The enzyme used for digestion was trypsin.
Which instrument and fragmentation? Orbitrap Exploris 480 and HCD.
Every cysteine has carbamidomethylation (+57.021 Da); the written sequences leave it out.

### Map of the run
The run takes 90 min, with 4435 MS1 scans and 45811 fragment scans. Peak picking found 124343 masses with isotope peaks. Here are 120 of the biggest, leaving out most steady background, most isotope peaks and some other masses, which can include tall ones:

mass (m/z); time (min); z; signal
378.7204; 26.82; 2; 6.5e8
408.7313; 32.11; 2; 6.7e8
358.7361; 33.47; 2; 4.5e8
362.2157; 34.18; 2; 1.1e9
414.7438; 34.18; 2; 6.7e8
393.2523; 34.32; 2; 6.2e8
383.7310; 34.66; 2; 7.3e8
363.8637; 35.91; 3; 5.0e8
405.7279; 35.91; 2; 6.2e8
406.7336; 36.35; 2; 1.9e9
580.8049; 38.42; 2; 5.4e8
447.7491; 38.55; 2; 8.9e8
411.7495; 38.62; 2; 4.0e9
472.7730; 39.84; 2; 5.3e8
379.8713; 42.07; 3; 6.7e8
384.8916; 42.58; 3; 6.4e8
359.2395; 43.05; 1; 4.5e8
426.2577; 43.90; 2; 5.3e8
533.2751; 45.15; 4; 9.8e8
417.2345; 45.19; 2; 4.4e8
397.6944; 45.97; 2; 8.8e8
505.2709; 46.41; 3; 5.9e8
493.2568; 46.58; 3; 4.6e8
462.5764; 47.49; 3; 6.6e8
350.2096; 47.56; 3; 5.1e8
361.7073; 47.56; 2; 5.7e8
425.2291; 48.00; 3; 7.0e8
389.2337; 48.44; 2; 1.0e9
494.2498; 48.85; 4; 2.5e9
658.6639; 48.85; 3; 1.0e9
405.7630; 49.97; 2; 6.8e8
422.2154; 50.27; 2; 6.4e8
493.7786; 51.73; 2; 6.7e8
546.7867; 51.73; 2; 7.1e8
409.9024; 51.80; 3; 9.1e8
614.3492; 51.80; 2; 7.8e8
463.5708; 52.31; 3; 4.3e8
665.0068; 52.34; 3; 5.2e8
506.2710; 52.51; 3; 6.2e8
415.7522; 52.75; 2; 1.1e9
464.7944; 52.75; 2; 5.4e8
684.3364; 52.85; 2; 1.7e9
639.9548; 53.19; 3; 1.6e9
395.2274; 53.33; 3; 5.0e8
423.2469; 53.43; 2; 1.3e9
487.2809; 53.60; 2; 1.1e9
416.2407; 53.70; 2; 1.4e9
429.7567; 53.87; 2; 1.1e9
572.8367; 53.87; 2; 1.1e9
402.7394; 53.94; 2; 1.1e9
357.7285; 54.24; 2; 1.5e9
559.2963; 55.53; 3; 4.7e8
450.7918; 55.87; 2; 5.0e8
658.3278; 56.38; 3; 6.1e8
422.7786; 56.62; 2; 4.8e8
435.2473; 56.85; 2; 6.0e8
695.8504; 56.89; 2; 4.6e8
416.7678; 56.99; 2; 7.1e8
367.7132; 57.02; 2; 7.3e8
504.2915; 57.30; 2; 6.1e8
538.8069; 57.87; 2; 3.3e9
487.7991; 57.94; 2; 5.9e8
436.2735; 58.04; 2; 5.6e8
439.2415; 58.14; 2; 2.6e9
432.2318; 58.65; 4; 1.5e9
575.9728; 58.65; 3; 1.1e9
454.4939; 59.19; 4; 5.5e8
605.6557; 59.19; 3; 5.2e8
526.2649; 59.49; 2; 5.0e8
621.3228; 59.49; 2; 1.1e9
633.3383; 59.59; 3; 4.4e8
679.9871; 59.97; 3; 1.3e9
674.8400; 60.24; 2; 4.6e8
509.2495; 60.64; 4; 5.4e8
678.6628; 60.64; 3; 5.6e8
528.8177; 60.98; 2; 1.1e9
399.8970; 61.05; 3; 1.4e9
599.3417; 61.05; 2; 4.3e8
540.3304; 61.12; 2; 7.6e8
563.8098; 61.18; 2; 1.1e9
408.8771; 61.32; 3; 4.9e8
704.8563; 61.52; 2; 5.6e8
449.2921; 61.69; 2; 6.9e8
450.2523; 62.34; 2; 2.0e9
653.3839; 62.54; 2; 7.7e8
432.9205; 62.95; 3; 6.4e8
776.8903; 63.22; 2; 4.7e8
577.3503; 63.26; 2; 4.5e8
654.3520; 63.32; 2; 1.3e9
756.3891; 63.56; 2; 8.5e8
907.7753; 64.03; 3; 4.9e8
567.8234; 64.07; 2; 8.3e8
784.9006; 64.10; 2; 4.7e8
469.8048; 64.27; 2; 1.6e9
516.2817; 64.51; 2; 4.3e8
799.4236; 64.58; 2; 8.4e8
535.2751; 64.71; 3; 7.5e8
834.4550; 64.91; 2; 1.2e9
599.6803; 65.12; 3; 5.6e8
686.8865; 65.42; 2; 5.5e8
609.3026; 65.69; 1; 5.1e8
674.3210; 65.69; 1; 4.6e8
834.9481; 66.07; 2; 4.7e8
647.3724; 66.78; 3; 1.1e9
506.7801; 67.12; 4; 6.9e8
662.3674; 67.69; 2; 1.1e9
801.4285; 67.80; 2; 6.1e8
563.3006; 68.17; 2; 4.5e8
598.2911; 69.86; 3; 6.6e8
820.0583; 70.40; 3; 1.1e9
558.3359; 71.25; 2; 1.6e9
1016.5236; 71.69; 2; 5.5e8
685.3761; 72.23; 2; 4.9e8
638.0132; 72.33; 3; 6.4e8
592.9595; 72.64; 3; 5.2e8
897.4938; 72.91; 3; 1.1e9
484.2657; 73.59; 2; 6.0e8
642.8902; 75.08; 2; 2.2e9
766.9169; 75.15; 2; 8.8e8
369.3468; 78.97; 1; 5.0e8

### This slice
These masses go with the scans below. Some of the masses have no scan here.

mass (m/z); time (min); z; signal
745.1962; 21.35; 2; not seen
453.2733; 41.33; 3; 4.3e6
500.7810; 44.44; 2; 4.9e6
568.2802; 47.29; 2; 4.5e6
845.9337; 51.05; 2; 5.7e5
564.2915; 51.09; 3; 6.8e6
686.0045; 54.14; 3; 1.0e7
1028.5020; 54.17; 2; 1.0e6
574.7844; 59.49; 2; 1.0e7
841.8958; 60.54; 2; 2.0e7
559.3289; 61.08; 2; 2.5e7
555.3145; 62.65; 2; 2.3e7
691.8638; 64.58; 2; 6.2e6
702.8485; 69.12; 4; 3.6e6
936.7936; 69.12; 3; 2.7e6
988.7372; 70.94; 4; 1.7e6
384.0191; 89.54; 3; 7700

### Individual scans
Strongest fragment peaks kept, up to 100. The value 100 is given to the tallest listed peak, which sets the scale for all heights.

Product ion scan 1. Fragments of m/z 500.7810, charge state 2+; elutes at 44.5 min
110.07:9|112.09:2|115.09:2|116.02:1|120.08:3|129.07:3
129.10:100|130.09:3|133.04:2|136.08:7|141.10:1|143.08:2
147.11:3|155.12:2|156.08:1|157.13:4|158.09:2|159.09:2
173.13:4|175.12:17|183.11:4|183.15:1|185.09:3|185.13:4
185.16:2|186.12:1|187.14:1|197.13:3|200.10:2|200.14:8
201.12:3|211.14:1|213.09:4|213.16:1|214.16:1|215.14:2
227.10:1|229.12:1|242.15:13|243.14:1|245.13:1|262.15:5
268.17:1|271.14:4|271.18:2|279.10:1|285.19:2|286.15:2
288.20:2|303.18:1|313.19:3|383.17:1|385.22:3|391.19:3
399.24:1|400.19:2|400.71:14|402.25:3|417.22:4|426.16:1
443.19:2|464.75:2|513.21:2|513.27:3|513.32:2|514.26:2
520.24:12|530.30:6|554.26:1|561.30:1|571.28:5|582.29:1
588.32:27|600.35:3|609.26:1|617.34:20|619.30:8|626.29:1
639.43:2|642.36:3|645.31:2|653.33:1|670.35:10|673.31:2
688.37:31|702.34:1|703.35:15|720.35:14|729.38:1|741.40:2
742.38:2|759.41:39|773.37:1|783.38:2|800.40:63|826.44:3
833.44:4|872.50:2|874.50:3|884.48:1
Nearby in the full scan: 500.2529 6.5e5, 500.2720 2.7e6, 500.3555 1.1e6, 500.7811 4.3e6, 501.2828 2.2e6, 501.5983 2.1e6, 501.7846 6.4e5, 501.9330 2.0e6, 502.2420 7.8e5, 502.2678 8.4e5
Labelled peaks: 112.09 is R-17 immonium | 129.07 is b2 | 158.09 is y1-17 | 175.12 is y1 | 214.16 is a3 | 242.15 is b3 | 285.19 is a4 | 286.15 is y2-17 | 303.18 is y2 | 313.19 is b4 | 400.19 is y3-17 | 417.22 is y3 | 513.27 is y4-17 | 530.30 is y4 | 617.34 is y5 | 688.37 is y6 | 741.40 is y7-18 | 742.38 is y7-17 | 759.41 is y7 | 826.44 is b9 | 872.50 is y8
Proposed sequence: GAIAASLNQR
Certainty: very high, 99%
Alternatives: none found

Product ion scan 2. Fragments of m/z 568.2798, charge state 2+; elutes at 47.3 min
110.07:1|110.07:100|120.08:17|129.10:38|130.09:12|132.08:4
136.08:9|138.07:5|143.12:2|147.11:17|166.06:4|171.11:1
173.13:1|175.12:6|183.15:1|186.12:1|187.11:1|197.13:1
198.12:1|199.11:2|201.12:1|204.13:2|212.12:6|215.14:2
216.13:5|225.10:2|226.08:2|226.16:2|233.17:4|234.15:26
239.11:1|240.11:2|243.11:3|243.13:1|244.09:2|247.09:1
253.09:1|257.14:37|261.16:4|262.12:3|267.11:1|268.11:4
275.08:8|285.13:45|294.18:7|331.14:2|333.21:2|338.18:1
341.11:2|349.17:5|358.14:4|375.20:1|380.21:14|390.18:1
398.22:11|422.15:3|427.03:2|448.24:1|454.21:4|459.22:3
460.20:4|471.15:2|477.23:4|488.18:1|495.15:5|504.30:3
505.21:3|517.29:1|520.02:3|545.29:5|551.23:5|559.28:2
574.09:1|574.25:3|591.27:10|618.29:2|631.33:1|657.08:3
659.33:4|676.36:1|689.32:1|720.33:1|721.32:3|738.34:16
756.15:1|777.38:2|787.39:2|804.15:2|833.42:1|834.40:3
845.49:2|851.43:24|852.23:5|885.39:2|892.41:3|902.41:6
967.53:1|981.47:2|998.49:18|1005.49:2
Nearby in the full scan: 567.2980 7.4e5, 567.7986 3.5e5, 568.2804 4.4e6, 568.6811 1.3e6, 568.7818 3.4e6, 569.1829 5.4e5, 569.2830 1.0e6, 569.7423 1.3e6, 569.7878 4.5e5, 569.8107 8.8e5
Labelled peaks: 110.07 is H immonium | 120.08 is F immonium | 129.10 is y1-18 | 130.09 is y1-17 | 147.11 is y1 | 216.13 is y2-18 | 233.17 is internal-FI-28 | 234.15 is y2 | 243.11 is internal-NQ | 244.09 is internal-QD | 257.14 is a2 | 261.16 is internal-FI | 262.12 is internal-FN | 285.13 is b2 | 349.17 is y3 | 358.14 is internal-NQD | 375.20 is internal-IFN | 380.21 is b3-18 | 390.18 is internal-FNQ | 398.22 is b3 | 459.22 is y4-18 | 460.20 is y4-17 | 477.23 is y4 | 505.21 is internal-FNQD | 517.29 is a4 | 545.29 is b4 | 559.28 is parent-18(2+) | 574.25 is y5-17 | 591.27 is y5 | 631.33 is a5 | 659.33 is b5 | 720.33 is y6-18 | 721.32 is y6-17 | 738.34 is y6 | 787.39 is b6 | 833.42 is y7-18 | 834.40 is y7-17 | 851.43 is y7 | 885.39 is b7-17 | 902.41 is b7 | 981.47 is y8-17 | 998.49 is y8
Proposed sequence: HFIFNQDSK
Certainty: very high, 99%
Alternatives: none found

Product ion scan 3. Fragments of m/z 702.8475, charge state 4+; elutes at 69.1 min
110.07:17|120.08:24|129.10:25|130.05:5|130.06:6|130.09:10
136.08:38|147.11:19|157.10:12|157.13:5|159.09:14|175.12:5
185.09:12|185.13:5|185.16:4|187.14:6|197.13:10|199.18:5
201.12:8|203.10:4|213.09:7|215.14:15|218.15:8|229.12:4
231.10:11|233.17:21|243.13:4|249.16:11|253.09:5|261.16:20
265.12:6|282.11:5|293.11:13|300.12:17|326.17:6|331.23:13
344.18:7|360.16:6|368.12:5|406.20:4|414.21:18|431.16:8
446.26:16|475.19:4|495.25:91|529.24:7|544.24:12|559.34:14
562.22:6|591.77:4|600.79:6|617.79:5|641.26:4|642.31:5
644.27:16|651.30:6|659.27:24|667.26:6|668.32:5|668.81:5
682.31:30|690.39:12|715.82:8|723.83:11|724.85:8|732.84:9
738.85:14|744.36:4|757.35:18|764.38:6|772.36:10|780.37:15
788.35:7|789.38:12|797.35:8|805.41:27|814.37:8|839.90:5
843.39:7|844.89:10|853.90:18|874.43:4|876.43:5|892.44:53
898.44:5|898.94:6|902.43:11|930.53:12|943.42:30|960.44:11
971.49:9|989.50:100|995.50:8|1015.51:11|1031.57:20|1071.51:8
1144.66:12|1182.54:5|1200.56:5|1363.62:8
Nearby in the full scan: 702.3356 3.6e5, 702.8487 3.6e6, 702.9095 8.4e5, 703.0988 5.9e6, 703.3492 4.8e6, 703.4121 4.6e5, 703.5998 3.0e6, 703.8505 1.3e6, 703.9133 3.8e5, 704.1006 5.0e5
Labelled peaks: 110.07 is H immonium | 129.10 is y1-18 | 130.09 is y1-17 | 136.08 is Y immonium | 147.11 is y1 | 157.10 is internal-PS-28 | 157.13 is internal-LA-28 | 185.09 is internal-PS | 185.13 is internal-LA | 187.14 is internal-IT-28 | 197.13 is internal-IT-18 | 201.12 is y2-17 | 203.10 is internal-TE-28 | 213.09 is internal-TE-18 | 215.14 is internal-IT | 218.15 is y2 | 229.12 is internal-DL | 231.10 is internal-TE | 243.13 is internal-EI | 249.16 is a2 | 253.09 is internal-HD | 265.12 is internal-YE-28 | 282.11 is internal-PSD-18 | 293.11 is internal-YE | 300.12 is internal-PSD | 326.17 is internal-EIT-18 | 331.23 is y3 | 344.18 is internal-EIT | 360.16 is internal-DML | 368.12 is internal-HDD | 406.20 is internal-YEI | 414.21 is b3 | 431.16 is internal-PSDM | 446.26 is y4 | 475.19 is internal-DMLD | 495.25 is y9(2+) | 529.24 is b4 | 544.24 is internal-PSDML | 559.34 is y5 | 617.79 is b10(2+) | 644.27 is b5 | 659.27 is internal-PSDMLD | 682.31 is b11(2+) | 690.39 is y6 | 738.85 is b12(2+) | 757.35 is b6 | 780.37 is b13-18(2+) | 789.38 is b13(2+) | 805.41 is y7 | 814.37 is b7 | 844.89 is b14-18(2+) | 853.90 is b14(2+) | 874.43 is y8-18 | 892.44 is y8 | 943.42 is b8 | 971.49 is y9-18 | 989.50 is y9 | 1071.51 is b9 | 1363.62 is b11
Proposed sequence: IYHDDLGEKYEITEIPSDMLDLAK
Certainty: very high, 99%
Alternatives: none found

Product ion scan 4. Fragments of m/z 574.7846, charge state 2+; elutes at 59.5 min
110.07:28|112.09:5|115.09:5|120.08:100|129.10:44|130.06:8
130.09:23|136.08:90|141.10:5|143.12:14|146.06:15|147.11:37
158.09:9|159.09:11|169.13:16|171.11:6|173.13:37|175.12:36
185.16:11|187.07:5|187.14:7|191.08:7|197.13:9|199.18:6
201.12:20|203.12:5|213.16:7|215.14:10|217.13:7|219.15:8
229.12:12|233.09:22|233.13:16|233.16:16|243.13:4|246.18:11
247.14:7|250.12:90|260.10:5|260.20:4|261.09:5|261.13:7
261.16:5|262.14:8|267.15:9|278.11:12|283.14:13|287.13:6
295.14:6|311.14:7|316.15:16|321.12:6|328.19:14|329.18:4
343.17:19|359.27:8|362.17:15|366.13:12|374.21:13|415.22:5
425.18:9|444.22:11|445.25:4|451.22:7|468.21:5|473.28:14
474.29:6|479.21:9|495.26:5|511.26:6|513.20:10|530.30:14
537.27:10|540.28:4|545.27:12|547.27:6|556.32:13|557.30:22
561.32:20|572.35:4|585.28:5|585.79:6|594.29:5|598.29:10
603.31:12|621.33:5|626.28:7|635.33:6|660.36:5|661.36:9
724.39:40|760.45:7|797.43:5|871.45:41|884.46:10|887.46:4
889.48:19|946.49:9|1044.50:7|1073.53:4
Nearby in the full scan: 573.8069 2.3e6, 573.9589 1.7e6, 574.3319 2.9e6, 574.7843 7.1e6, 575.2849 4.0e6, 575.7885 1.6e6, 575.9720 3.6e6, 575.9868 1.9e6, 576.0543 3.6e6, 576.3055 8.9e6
Labelled peaks: 120.08 is F immonium | 129.10 is y1-18 | 130.09 is y1-17 | 136.08 is Y immonium | 147.11 is y1 | 246.18 is y2 | 250.12 is a2 | 260.10 is b2-18 | 261.09 is b2-17 | 278.11 is b2 | 316.15 is internal-SDL | 328.19 is internal-DLV | 359.27 is y3 | 366.13 is internal-YSD | 415.22 is internal-SDLV | 425.18 is b3 | 474.29 is y4 | 479.21 is internal-YSDL | 513.20 is internal-FYSD | 561.32 is y5 | 724.39 is y6 | 871.45 is y7
Proposed sequence: NYFYSDLVK
Certainty: very high, 99%
Alternatives: none found

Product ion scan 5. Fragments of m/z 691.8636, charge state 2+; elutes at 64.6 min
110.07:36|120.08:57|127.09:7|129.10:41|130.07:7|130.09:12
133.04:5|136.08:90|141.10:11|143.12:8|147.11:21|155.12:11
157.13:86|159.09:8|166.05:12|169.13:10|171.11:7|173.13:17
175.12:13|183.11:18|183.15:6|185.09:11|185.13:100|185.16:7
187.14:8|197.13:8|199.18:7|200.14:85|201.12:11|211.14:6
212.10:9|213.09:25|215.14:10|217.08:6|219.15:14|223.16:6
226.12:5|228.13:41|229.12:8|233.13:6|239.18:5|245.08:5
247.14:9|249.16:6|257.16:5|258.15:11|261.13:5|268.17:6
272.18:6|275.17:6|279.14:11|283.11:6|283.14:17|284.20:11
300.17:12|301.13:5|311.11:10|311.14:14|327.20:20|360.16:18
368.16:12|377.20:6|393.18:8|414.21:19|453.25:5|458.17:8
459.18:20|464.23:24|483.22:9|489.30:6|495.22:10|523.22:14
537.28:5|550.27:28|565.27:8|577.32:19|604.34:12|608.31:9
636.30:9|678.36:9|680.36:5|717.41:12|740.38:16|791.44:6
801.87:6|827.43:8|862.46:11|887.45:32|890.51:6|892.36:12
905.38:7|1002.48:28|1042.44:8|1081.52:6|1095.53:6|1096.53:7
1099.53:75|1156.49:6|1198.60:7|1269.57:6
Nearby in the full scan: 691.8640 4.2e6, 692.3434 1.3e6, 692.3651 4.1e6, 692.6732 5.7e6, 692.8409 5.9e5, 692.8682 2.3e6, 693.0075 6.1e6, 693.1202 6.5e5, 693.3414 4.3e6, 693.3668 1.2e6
Labelled peaks: 120.08 is F immonium | 129.10 is y1-18 | 130.09 is y1-17 | 136.08 is Y immonium | 147.11 is y1 | 157.13 is a2 | 169.13 is internal-VP-28 | 173.13 is internal-LS-28 | 183.11 is internal-LS-18 | 185.09 is internal-PD-28 | 185.13 is b2 | 197.13 is internal-VP | 201.12 is internal-LS | 213.09 is internal-PD | 258.15 is y2-18 | 283.14 is internal-FY-28 | 284.20 is b3 | 311.14 is internal-FY | 360.16 is internal-PDF | 377.20 is y3 | 464.23 is y4 | 523.22 is internal-PDFY | 550.27 is y9(2+) | 577.32 is y5 | 636.30 is internal-PDFYL | 740.38 is y6 | 887.45 is y7 | 1002.48 is y8 | 1081.52 is y9-18 | 1099.53 is y9 | 1198.60 is y10
Proposed sequence: AIVPDFYLSTEK
Certainty: very high, 99%
Alternatives: none found

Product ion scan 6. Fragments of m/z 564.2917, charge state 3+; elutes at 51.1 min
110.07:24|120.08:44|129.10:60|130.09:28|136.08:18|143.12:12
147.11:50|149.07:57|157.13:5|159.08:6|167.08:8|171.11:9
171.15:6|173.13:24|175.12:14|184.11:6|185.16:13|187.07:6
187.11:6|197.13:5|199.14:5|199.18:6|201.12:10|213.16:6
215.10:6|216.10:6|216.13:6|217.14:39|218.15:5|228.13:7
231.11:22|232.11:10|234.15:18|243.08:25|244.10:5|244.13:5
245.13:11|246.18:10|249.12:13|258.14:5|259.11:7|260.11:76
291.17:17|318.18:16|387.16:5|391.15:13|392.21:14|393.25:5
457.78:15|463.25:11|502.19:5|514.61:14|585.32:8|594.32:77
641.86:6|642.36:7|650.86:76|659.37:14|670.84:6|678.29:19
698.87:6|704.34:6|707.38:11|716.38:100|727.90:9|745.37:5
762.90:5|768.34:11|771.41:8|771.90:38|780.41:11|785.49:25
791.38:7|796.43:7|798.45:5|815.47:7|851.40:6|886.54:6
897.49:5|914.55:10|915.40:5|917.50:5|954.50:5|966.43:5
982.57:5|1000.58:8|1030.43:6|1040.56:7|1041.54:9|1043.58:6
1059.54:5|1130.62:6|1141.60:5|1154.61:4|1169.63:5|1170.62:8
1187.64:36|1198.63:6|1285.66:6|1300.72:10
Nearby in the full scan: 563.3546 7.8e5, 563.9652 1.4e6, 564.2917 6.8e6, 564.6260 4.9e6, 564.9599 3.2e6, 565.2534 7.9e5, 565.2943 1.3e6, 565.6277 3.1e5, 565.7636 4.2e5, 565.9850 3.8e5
Labelled peaks: 129.10 is y1-18 | 130.09 is y1-17 | 143.12 is internal-LG-28 | 147.11 is y1 | 159.08 is internal-TG | 171.11 is internal-LG | 197.13 is internal-PV | 216.13 is y2-18 | 217.14 is internal-ML-28 | 232.11 is a2 | 234.15 is y2 | 243.08 is b2-17 | 245.13 is internal-ML | 258.14 is internal-LGS | 260.11 is b2 | 291.17 is y3 | 391.15 is b3 | 392.21 is y4 | 457.78 is y9(2+) | 463.25 is y5 | 585.32 is y12-18(2+) | 594.32 is y12(2+) | 641.86 is y13-18(2+) | 642.36 is y13-18(2+)+i | 650.86 is y13(2+) | 659.37 is y7 | 707.38 is y14-18(2+) | 716.38 is y14(2+) | 771.41 is y15-18(2+) | 771.90 is y15-17(2+) | 780.41 is y15(2+) | 798.45 is y8-17 | 815.47 is y8 | 914.55 is y9 | 1043.58 is y10 | 1130.62 is y11 | 1169.63 is y12-18 | 1170.62 is y12-17 | 1187.64 is y12 | 1300.72 is y13
Proposed sequence: MQMLGSEVRPVATGSK
Certainty: very high, 99%
Alternatives: none found

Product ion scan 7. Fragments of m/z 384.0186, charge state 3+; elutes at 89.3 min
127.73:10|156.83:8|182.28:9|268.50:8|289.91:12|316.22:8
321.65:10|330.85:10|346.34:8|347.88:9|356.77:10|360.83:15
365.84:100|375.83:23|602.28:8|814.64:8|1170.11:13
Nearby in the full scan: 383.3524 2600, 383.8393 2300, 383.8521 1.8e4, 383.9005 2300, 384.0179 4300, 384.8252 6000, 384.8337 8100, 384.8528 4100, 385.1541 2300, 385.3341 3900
Labelled peaks: nothing assigned
Proposed sequence: unknown

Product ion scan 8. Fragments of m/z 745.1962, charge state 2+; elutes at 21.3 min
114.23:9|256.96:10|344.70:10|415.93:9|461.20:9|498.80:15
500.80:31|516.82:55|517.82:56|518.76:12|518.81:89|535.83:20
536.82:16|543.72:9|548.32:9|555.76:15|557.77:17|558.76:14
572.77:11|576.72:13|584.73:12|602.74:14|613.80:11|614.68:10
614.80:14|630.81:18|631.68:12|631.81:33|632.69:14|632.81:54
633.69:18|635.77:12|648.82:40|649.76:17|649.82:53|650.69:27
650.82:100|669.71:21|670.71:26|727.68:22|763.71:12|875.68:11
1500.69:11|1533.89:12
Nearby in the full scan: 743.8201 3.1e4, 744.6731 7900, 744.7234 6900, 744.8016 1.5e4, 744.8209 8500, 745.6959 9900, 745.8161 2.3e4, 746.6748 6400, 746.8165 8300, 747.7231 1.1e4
Labelled peaks: nothing assigned
Proposed sequence: no confident match

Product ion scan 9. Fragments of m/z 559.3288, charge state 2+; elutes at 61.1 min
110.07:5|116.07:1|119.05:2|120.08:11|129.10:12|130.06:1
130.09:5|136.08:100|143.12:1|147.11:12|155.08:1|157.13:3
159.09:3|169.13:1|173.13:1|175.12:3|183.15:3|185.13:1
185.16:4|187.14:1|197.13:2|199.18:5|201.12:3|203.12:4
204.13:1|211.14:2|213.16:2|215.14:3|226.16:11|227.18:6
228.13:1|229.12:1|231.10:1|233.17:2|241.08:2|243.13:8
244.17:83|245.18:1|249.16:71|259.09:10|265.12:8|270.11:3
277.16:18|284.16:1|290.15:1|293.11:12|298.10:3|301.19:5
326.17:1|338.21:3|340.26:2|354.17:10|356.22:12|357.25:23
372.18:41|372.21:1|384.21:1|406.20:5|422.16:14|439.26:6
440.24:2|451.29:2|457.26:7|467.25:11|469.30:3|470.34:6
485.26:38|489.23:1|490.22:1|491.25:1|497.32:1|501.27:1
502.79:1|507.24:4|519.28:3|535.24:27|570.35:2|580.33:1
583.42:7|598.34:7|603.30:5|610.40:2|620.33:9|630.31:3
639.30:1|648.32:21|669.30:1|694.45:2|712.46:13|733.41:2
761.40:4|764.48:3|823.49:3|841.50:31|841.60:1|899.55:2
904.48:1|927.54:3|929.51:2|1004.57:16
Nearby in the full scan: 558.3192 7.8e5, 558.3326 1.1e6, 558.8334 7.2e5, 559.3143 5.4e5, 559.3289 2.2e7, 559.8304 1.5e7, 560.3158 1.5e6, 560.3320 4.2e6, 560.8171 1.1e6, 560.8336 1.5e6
Labelled peaks: 129.10 is y1-18 | 130.09 is y1-17 | 136.08 is Y immonium | 147.11 is y1 | 183.15 is internal-IP-28 | 199.18 is internal-LI-28 | 211.14 is internal-IP | 215.14 is internal-EL-28 | 226.16 is y2-18 | 227.18 is internal-LI | 231.10 is internal-EE-28 | 241.08 is internal-EE-18 | 243.13 is internal-EL | 244.17 is y2 | 249.16 is a2 | 259.09 is internal-EE | 265.12 is internal-YE-28 | 277.16 is b2 | 293.11 is internal-YE | 338.21 is internal-ELI-18 | 340.26 is internal-LII | 354.17 is internal-EEL-18 | 356.22 is internal-ELI | 357.25 is y3 | 372.18 is internal-EEL | 406.20 is b3 | 422.16 is internal-YEE | 469.30 is internal-ELII | 470.34 is y4 | 485.26 is internal-EELI | 502.79 is y8(2+) | 507.24 is a4 | 535.24 is b4 | 583.42 is y5 | 620.33 is a5 | 630.31 is b5-18 | 648.32 is b5 | 694.45 is y6-18 | 712.46 is y6 | 733.41 is a6 | 761.40 is b6 | 823.49 is y7-18 | 841.50 is y7 | 1004.57 is y8
Proposed sequence: IYEELIIPK
Certainty: very high, 99%
Alternatives: none found

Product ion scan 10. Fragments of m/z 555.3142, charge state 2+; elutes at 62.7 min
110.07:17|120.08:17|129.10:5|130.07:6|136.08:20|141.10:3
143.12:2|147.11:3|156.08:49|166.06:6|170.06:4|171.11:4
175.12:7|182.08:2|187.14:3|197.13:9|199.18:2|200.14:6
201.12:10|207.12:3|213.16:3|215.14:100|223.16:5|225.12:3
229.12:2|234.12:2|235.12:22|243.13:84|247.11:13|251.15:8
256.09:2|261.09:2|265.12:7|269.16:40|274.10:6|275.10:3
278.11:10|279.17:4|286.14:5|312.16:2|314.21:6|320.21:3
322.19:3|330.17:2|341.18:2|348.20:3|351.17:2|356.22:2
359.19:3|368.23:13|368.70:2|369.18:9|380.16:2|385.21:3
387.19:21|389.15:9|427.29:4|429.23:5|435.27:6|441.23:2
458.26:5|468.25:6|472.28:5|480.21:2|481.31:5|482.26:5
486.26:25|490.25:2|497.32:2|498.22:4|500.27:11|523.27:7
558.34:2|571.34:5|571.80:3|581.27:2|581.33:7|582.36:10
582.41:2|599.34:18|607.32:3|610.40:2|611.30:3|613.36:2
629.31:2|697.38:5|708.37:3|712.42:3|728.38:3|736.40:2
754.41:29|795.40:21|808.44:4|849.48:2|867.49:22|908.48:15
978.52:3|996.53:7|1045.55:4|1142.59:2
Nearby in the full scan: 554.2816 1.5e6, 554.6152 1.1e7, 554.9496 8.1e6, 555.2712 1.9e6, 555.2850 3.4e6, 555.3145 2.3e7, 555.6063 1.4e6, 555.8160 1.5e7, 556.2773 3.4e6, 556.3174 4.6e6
Labelled peaks: 110.07 is H immonium | 143.12 is internal-IG-28 | 156.08 is y1 | 171.11 is internal-IG | 213.16 is internal-LV | 215.14 is a2 | 225.12 is b2-18 | 243.13 is b2 | 251.15 is y2-18 | 256.09 is internal-GDT-18 | 269.16 is y2 | 274.10 is internal-GDT | 286.14 is internal-IGD | 312.16 is internal-DTL-18 | 314.21 is internal-TLV | 330.17 is internal-DTL | 356.22 is b3 | 368.23 is y3 | 368.70 is y7-18(2+) | 387.19 is internal-IGDT | 427.29 is internal-TLVI | 429.23 is internal-DTLV | 481.31 is y4 | 582.36 is y5 | 611.30 is b6-18 | 629.31 is b6 | 697.38 is y6 | 736.40 is y7-18 | 754.41 is y7 | 849.48 is y8-18 | 867.49 is y8 | 978.52 is y9-18 | 996.53 is y9
Proposed sequence: IEIGDTLVIH
Certainty: very high, 99%
Alternatives: none found

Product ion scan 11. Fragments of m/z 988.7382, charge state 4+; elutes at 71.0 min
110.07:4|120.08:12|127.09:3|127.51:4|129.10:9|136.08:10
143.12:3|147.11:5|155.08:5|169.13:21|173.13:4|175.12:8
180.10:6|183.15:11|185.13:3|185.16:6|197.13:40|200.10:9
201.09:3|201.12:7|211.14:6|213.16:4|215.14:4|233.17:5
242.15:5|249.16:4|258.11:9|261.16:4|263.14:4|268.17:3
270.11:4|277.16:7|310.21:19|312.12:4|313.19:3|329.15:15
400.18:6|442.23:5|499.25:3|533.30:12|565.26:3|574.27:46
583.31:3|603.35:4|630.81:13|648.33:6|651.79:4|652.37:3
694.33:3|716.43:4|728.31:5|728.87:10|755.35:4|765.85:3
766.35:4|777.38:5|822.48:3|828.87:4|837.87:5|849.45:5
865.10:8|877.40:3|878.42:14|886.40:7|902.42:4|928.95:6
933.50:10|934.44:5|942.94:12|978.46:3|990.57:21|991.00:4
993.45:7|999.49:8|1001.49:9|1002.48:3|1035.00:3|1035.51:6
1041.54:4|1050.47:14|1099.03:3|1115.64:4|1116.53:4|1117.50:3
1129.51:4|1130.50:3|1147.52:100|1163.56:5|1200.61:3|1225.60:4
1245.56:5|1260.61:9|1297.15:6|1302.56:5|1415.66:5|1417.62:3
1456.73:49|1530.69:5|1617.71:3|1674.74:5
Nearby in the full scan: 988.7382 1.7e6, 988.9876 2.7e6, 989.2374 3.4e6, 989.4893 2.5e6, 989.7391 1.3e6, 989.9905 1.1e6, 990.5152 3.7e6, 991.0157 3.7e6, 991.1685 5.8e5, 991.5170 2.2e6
Labelled peaks: 110.07 is H immonium | 120.08 is F immonium | 127.09 is internal-GP-28 | 155.08 is internal-GP | 169.13 is internal-VP-28 | 173.13 is a2 | 175.12 is y1 | 183.15 is internal-PI-28 | 185.13 is internal-IA | 185.16 is internal-VL-28 | 197.13 is internal-VP | 200.10 is internal-AQ | 201.09 is internal-EA | 201.12 is b2 | 211.14 is internal-PI | 213.16 is internal-VL | 258.11 is internal-QE | 268.17 is internal-GPI | 270.11 is internal-PGD | 310.21 is internal-PVL | 313.19 is internal-IAQ | 329.15 is internal-AQE | 400.18 is internal-AQEA | 442.23 is internal-IAQE | 533.30 is y5 | 565.26 is y11-18(2+) | 574.27 is y11(2+) | 630.81 is y12(2+) | 648.33 is y6 | 651.79 is b12(2+) | 652.37 is internal-PIIAQE | 728.87 is y14(2+) | 755.35 is b7 | 765.85 is b14(2+) | 766.35 is b14(2+)+i | 777.38 is y7 | 828.87 is b16-18(2+) | 837.87 is b16(2+) | 877.40 is b17-18(2+) | 878.42 is y8 | 886.40 is b17(2+) | 902.42 is b8 | 942.94 is b18(2+) | 993.45 is y9 | 999.49 is b19(2+) | 1001.49 is b9 | 1035.00 is b20(2+) | 1035.51 is b20(2+)+i | 1050.47 is y10 | 1099.03 is b21(2+) | 1129.51 is y11-18 | 1130.50 is y11-17 | 1147.52 is y11 | 1163.56 is b22(2+) | 1245.56 is b11 | 1260.61 is y12 | 1415.66 is b13 | 1456.73 is y14 | 1530.69 is b14 | 1617.71 is b15 | 1674.74 is b16
Proposed sequence: ISGCTVHFVDEGLDSGPIIAQEAVPVLPGDTEDSLSAR
Certainty: very high, 99%
Alternatives: none found

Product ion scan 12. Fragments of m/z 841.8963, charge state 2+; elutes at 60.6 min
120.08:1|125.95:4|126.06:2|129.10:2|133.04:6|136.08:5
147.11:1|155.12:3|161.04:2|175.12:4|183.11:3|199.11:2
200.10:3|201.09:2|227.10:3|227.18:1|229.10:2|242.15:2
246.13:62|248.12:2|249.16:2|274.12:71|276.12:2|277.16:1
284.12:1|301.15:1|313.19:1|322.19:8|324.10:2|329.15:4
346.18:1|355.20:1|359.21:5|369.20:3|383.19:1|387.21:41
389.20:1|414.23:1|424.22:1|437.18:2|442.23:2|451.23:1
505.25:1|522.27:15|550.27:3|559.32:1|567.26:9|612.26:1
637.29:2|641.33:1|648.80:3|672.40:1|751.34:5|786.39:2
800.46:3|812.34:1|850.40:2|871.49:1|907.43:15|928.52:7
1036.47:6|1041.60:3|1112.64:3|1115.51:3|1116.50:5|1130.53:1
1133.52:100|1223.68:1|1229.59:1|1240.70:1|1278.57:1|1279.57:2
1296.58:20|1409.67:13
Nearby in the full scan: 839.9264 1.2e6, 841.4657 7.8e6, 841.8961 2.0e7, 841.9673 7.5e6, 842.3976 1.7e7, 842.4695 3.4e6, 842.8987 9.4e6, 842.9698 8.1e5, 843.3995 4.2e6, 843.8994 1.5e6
Labelled peaks: 120.08 is F immonium | 133.04 is a1 | 136.08 is Y immonium | 175.12 is y1 | 199.11 is internal-PE-28 | 201.09 is internal-AE | 227.10 is internal-PE | 227.18 is internal-IL | 246.13 is a2 | 249.16 is internal-LY-28 | 274.12 is b2 | 277.16 is internal-LY | 284.12 is internal-PEG | 322.19 is y2 | 329.15 is internal-VND | 359.21 is a3 | 369.20 is b3-18 | 383.19 is internal-PEGV | 387.21 is b3 | 451.23 is y3 | 522.27 is y4 | 550.27 is b4 | 567.26 is y10(2+) | 612.26 is internal-PEGVND | 637.29 is y5 | 648.80 is y11(2+) | 751.34 is y6 | 850.40 is y7 | 907.43 is y8 | 1036.47 is y9 | 1115.51 is y10-18 | 1116.50 is y10-17 | 1133.52 is y10 | 1278.57 is y11-18 | 1279.57 is y11-17 | 1296.58 is y11 | 1409.67 is y12
Proposed sequence: CILYPEGVNDAEFR
Certainty: very high, 99%
Alternatives: none found

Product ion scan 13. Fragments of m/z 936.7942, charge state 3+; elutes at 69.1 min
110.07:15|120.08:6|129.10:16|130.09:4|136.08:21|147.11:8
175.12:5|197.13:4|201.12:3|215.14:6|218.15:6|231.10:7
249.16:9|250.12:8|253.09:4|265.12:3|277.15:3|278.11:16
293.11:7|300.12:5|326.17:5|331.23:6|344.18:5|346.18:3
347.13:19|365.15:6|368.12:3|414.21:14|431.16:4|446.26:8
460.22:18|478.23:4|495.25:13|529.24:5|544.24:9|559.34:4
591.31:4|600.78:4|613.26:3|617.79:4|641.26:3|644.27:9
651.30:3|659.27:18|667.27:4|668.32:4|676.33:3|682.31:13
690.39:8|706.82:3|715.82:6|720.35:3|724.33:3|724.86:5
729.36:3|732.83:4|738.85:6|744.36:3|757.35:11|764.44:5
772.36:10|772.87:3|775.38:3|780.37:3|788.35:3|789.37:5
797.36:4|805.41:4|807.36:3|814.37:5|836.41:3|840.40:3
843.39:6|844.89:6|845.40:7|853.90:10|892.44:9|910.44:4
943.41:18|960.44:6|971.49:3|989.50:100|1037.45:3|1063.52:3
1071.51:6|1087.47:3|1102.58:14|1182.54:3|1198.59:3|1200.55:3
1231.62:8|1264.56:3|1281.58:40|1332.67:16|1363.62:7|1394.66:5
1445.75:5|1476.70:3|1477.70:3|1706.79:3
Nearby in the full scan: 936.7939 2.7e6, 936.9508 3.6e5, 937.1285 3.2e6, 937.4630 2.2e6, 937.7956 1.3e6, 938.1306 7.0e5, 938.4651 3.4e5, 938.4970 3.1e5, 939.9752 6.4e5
The same neutral mass as scan 3, in a different charge state and at about the same time. Shared peaks include scan 3's y3, y4, y5, y6, y7, y8, y9 and y9(2+).
Labelled peaks: 110.07 is H immonium | 129.10 is y1-18 | 130.09 is y1-17 | 136.08 is Y immonium | 147.11 is y1 | 197.13 is internal-IT-18 | 201.12 is y2-17 | 215.14 is internal-IT | 218.15 is y2 | 231.10 is internal-TE | 249.16 is a2 | 253.09 is internal-HD | 265.12 is internal-YE-28 | 277.15 is b2 | 293.11 is internal-YE | 300.12 is internal-PSD | 326.17 is internal-EIT-18 | 331.23 is y3 | 344.18 is internal-EIT | 368.12 is internal-HDD | 414.21 is b3 | 431.16 is internal-PSDM | 446.26 is y4 | 478.23 is internal-GEKY | 495.25 is y9(2+) | 529.24 is b4 | 544.24 is internal-PSDML | 559.34 is y5 | 617.79 is b10(2+) | 644.27 is b5 | 659.27 is internal-PSDMLD | 682.31 is b11(2+) | 690.39 is y6 | 729.36 is a6 | 738.85 is b12(2+) | 757.35 is b6 | 780.37 is b13-18(2+) | 789.37 is b13(2+) | 805.41 is y7 | 814.37 is b7 | 844.89 is b14-18(2+) | 845.40 is b14-18(2+)+i | 853.90 is b14(2+) | 892.44 is y8 | 910.44 is b15(2+) | 943.41 is b8 | 971.49 is y9-18 | 989.50 is y9 | 1071.51 is b9 | 1102.58 is y10 | 1231.62 is y11 | 1332.67 is y12 | 1363.62 is b11 | 1445.75 is y13 | 1476.70 is b12 | 1477.70 is b12+i | 1706.79 is b14
Proposed sequence: IYHDDLGEKYEITEIPSDMLDLAK
Certainty: very high, 99%
Alternatives: none found

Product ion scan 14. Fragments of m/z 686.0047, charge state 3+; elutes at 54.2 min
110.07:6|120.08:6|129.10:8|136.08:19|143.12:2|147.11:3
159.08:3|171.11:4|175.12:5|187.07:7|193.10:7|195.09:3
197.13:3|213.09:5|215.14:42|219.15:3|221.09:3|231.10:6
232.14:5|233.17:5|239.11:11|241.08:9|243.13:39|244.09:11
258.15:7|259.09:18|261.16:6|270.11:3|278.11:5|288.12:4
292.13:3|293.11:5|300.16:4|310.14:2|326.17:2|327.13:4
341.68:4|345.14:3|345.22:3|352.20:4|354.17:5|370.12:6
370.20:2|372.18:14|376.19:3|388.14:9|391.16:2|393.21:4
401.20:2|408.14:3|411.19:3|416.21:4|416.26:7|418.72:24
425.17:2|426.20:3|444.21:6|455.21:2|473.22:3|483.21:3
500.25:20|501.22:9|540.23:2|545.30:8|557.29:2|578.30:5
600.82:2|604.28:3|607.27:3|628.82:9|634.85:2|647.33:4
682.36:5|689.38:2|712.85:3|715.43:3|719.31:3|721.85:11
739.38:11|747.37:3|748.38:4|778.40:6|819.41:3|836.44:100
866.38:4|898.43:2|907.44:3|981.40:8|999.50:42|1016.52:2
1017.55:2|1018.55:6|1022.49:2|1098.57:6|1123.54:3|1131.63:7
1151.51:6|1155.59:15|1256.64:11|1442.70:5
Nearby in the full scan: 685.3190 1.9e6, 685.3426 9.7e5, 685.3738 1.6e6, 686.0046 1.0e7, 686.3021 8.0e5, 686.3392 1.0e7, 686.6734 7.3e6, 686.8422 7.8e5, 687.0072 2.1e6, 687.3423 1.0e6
Labelled peaks: 110.07 is H immonium | 136.08 is Y immonium | 143.12 is internal-LG-28 | 159.08 is internal-TG | 171.11 is internal-LG | 175.12 is y1 | 187.07 is internal-GE | 195.09 is internal-GH | 213.09 is internal-ET-18 | 215.14 is a2 | 231.10 is internal-ET | 232.14 is y2 | 241.08 is internal-EE-18 | 243.13 is b2 | 258.15 is internal-TGV | 259.09 is internal-EE | 270.11 is internal-GET-18 | 288.12 is internal-GET | 300.16 is internal-ELG | 341.68 is y6(2+) | 345.14 is internal-GETG | 345.22 is y3 | 354.17 is b3-18 | 370.12 is internal-EEE-18 | 370.20 is y7(2+) | 372.18 is b3 | 388.14 is internal-EEE | 401.20 is internal-LGET | 416.26 is y4 | 418.72 is y8(2+) | 473.22 is a4 | 483.21 is b4-18 | 500.25 is y9(2+) | 501.22 is b4 | 545.30 is y5 | 578.30 is y11(2+) | 628.82 is y12(2+) | 682.36 is y6 | 712.85 is y14-18(2+) | 721.85 is y14(2+) | 739.38 is y7 | 778.40 is y15(2+) | 819.41 is y8-17 | 836.44 is y8 | 898.43 is y17-18(2+) | 907.44 is y17(2+) | 999.50 is y9 | 1098.57 is y10 | 1155.59 is y11 | 1256.64 is y12 | 1442.70 is y14
Proposed sequence: IEEELGETGVYPGHEALGR
Certainty: very high, 99%
Alternatives: none found

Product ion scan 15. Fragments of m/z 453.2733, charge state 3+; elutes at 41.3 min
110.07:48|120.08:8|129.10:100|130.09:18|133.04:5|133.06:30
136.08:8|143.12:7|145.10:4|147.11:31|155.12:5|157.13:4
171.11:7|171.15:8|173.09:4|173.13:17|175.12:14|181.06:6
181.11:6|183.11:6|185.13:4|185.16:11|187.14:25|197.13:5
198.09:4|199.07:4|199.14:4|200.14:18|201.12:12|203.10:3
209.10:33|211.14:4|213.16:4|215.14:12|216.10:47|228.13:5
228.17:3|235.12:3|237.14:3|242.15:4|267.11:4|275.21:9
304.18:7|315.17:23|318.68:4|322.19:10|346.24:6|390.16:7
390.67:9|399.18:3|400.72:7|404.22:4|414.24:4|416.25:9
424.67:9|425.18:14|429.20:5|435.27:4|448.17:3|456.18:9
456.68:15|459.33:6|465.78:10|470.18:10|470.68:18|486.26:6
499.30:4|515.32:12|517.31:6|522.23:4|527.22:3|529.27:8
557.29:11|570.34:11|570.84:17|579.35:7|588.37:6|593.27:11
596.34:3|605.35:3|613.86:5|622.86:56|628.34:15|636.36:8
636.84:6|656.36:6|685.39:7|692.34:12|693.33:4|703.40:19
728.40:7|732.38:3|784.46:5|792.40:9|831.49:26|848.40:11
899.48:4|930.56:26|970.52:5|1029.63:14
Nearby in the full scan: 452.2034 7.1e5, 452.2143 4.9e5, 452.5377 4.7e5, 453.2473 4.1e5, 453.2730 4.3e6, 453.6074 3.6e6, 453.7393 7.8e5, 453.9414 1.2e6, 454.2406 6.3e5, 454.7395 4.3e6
Labelled peaks: 129.10 is y1-18 | 130.09 is y1-17 | 147.11 is y1 | 173.13 is a2 | 183.11 is b2-18 | 201.12 is b2 | 275.21 is y2 | 315.17 is internal-SQV | 346.24 is y3 | 414.24 is internal-SQVV | 416.25 is y7(2+) | 429.20 is internal-DELA | 459.33 is y4 | 465.78 is y8(2+) | 515.32 is y9(2+) | 570.34 is y10-18(2+) | 570.84 is y10-17(2+) | 579.35 is y10(2+) | 588.37 is y5 | 613.86 is y11-18(2+) | 622.86 is y11(2+) | 685.39 is y6-18 | 703.40 is y6 | 831.49 is y7 | 899.48 is b8 | 930.56 is y8 | 1029.63 is y9
Proposed sequence: ISQVVKDELAKK
Certainty: very high, 99%
Alternatives: none found

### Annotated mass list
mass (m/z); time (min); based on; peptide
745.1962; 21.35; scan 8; unknown
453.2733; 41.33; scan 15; ISQVVKDELAKK
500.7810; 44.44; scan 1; GAIAASLNQR
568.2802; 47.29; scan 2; HFIFNQDSK
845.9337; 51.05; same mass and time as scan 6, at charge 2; MQMLGSEVRPVATGSK
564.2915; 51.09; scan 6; MQMLGSEVRPVATGSK
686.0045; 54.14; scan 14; IEEELGETGVYPGHEALGR
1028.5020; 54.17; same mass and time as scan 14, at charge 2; IEEELGETGVYPGHEALGR
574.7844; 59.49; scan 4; NYFYSDLVK
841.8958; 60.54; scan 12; CILYPEGVNDAEFR
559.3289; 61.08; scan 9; IYEELIIPK
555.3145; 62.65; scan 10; IEIGDTLVIH
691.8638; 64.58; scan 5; AIVPDFYLSTEK
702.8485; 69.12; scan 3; IYHDDLGEKYEITEIPSDMLDLAK
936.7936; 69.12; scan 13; IYHDDLGEKYEITEIPSDMLDLAK
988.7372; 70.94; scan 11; ISGCTVHFVDEGLDSGPIIAQEAVPVLPGDTEDSLSAR
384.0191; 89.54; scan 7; unknown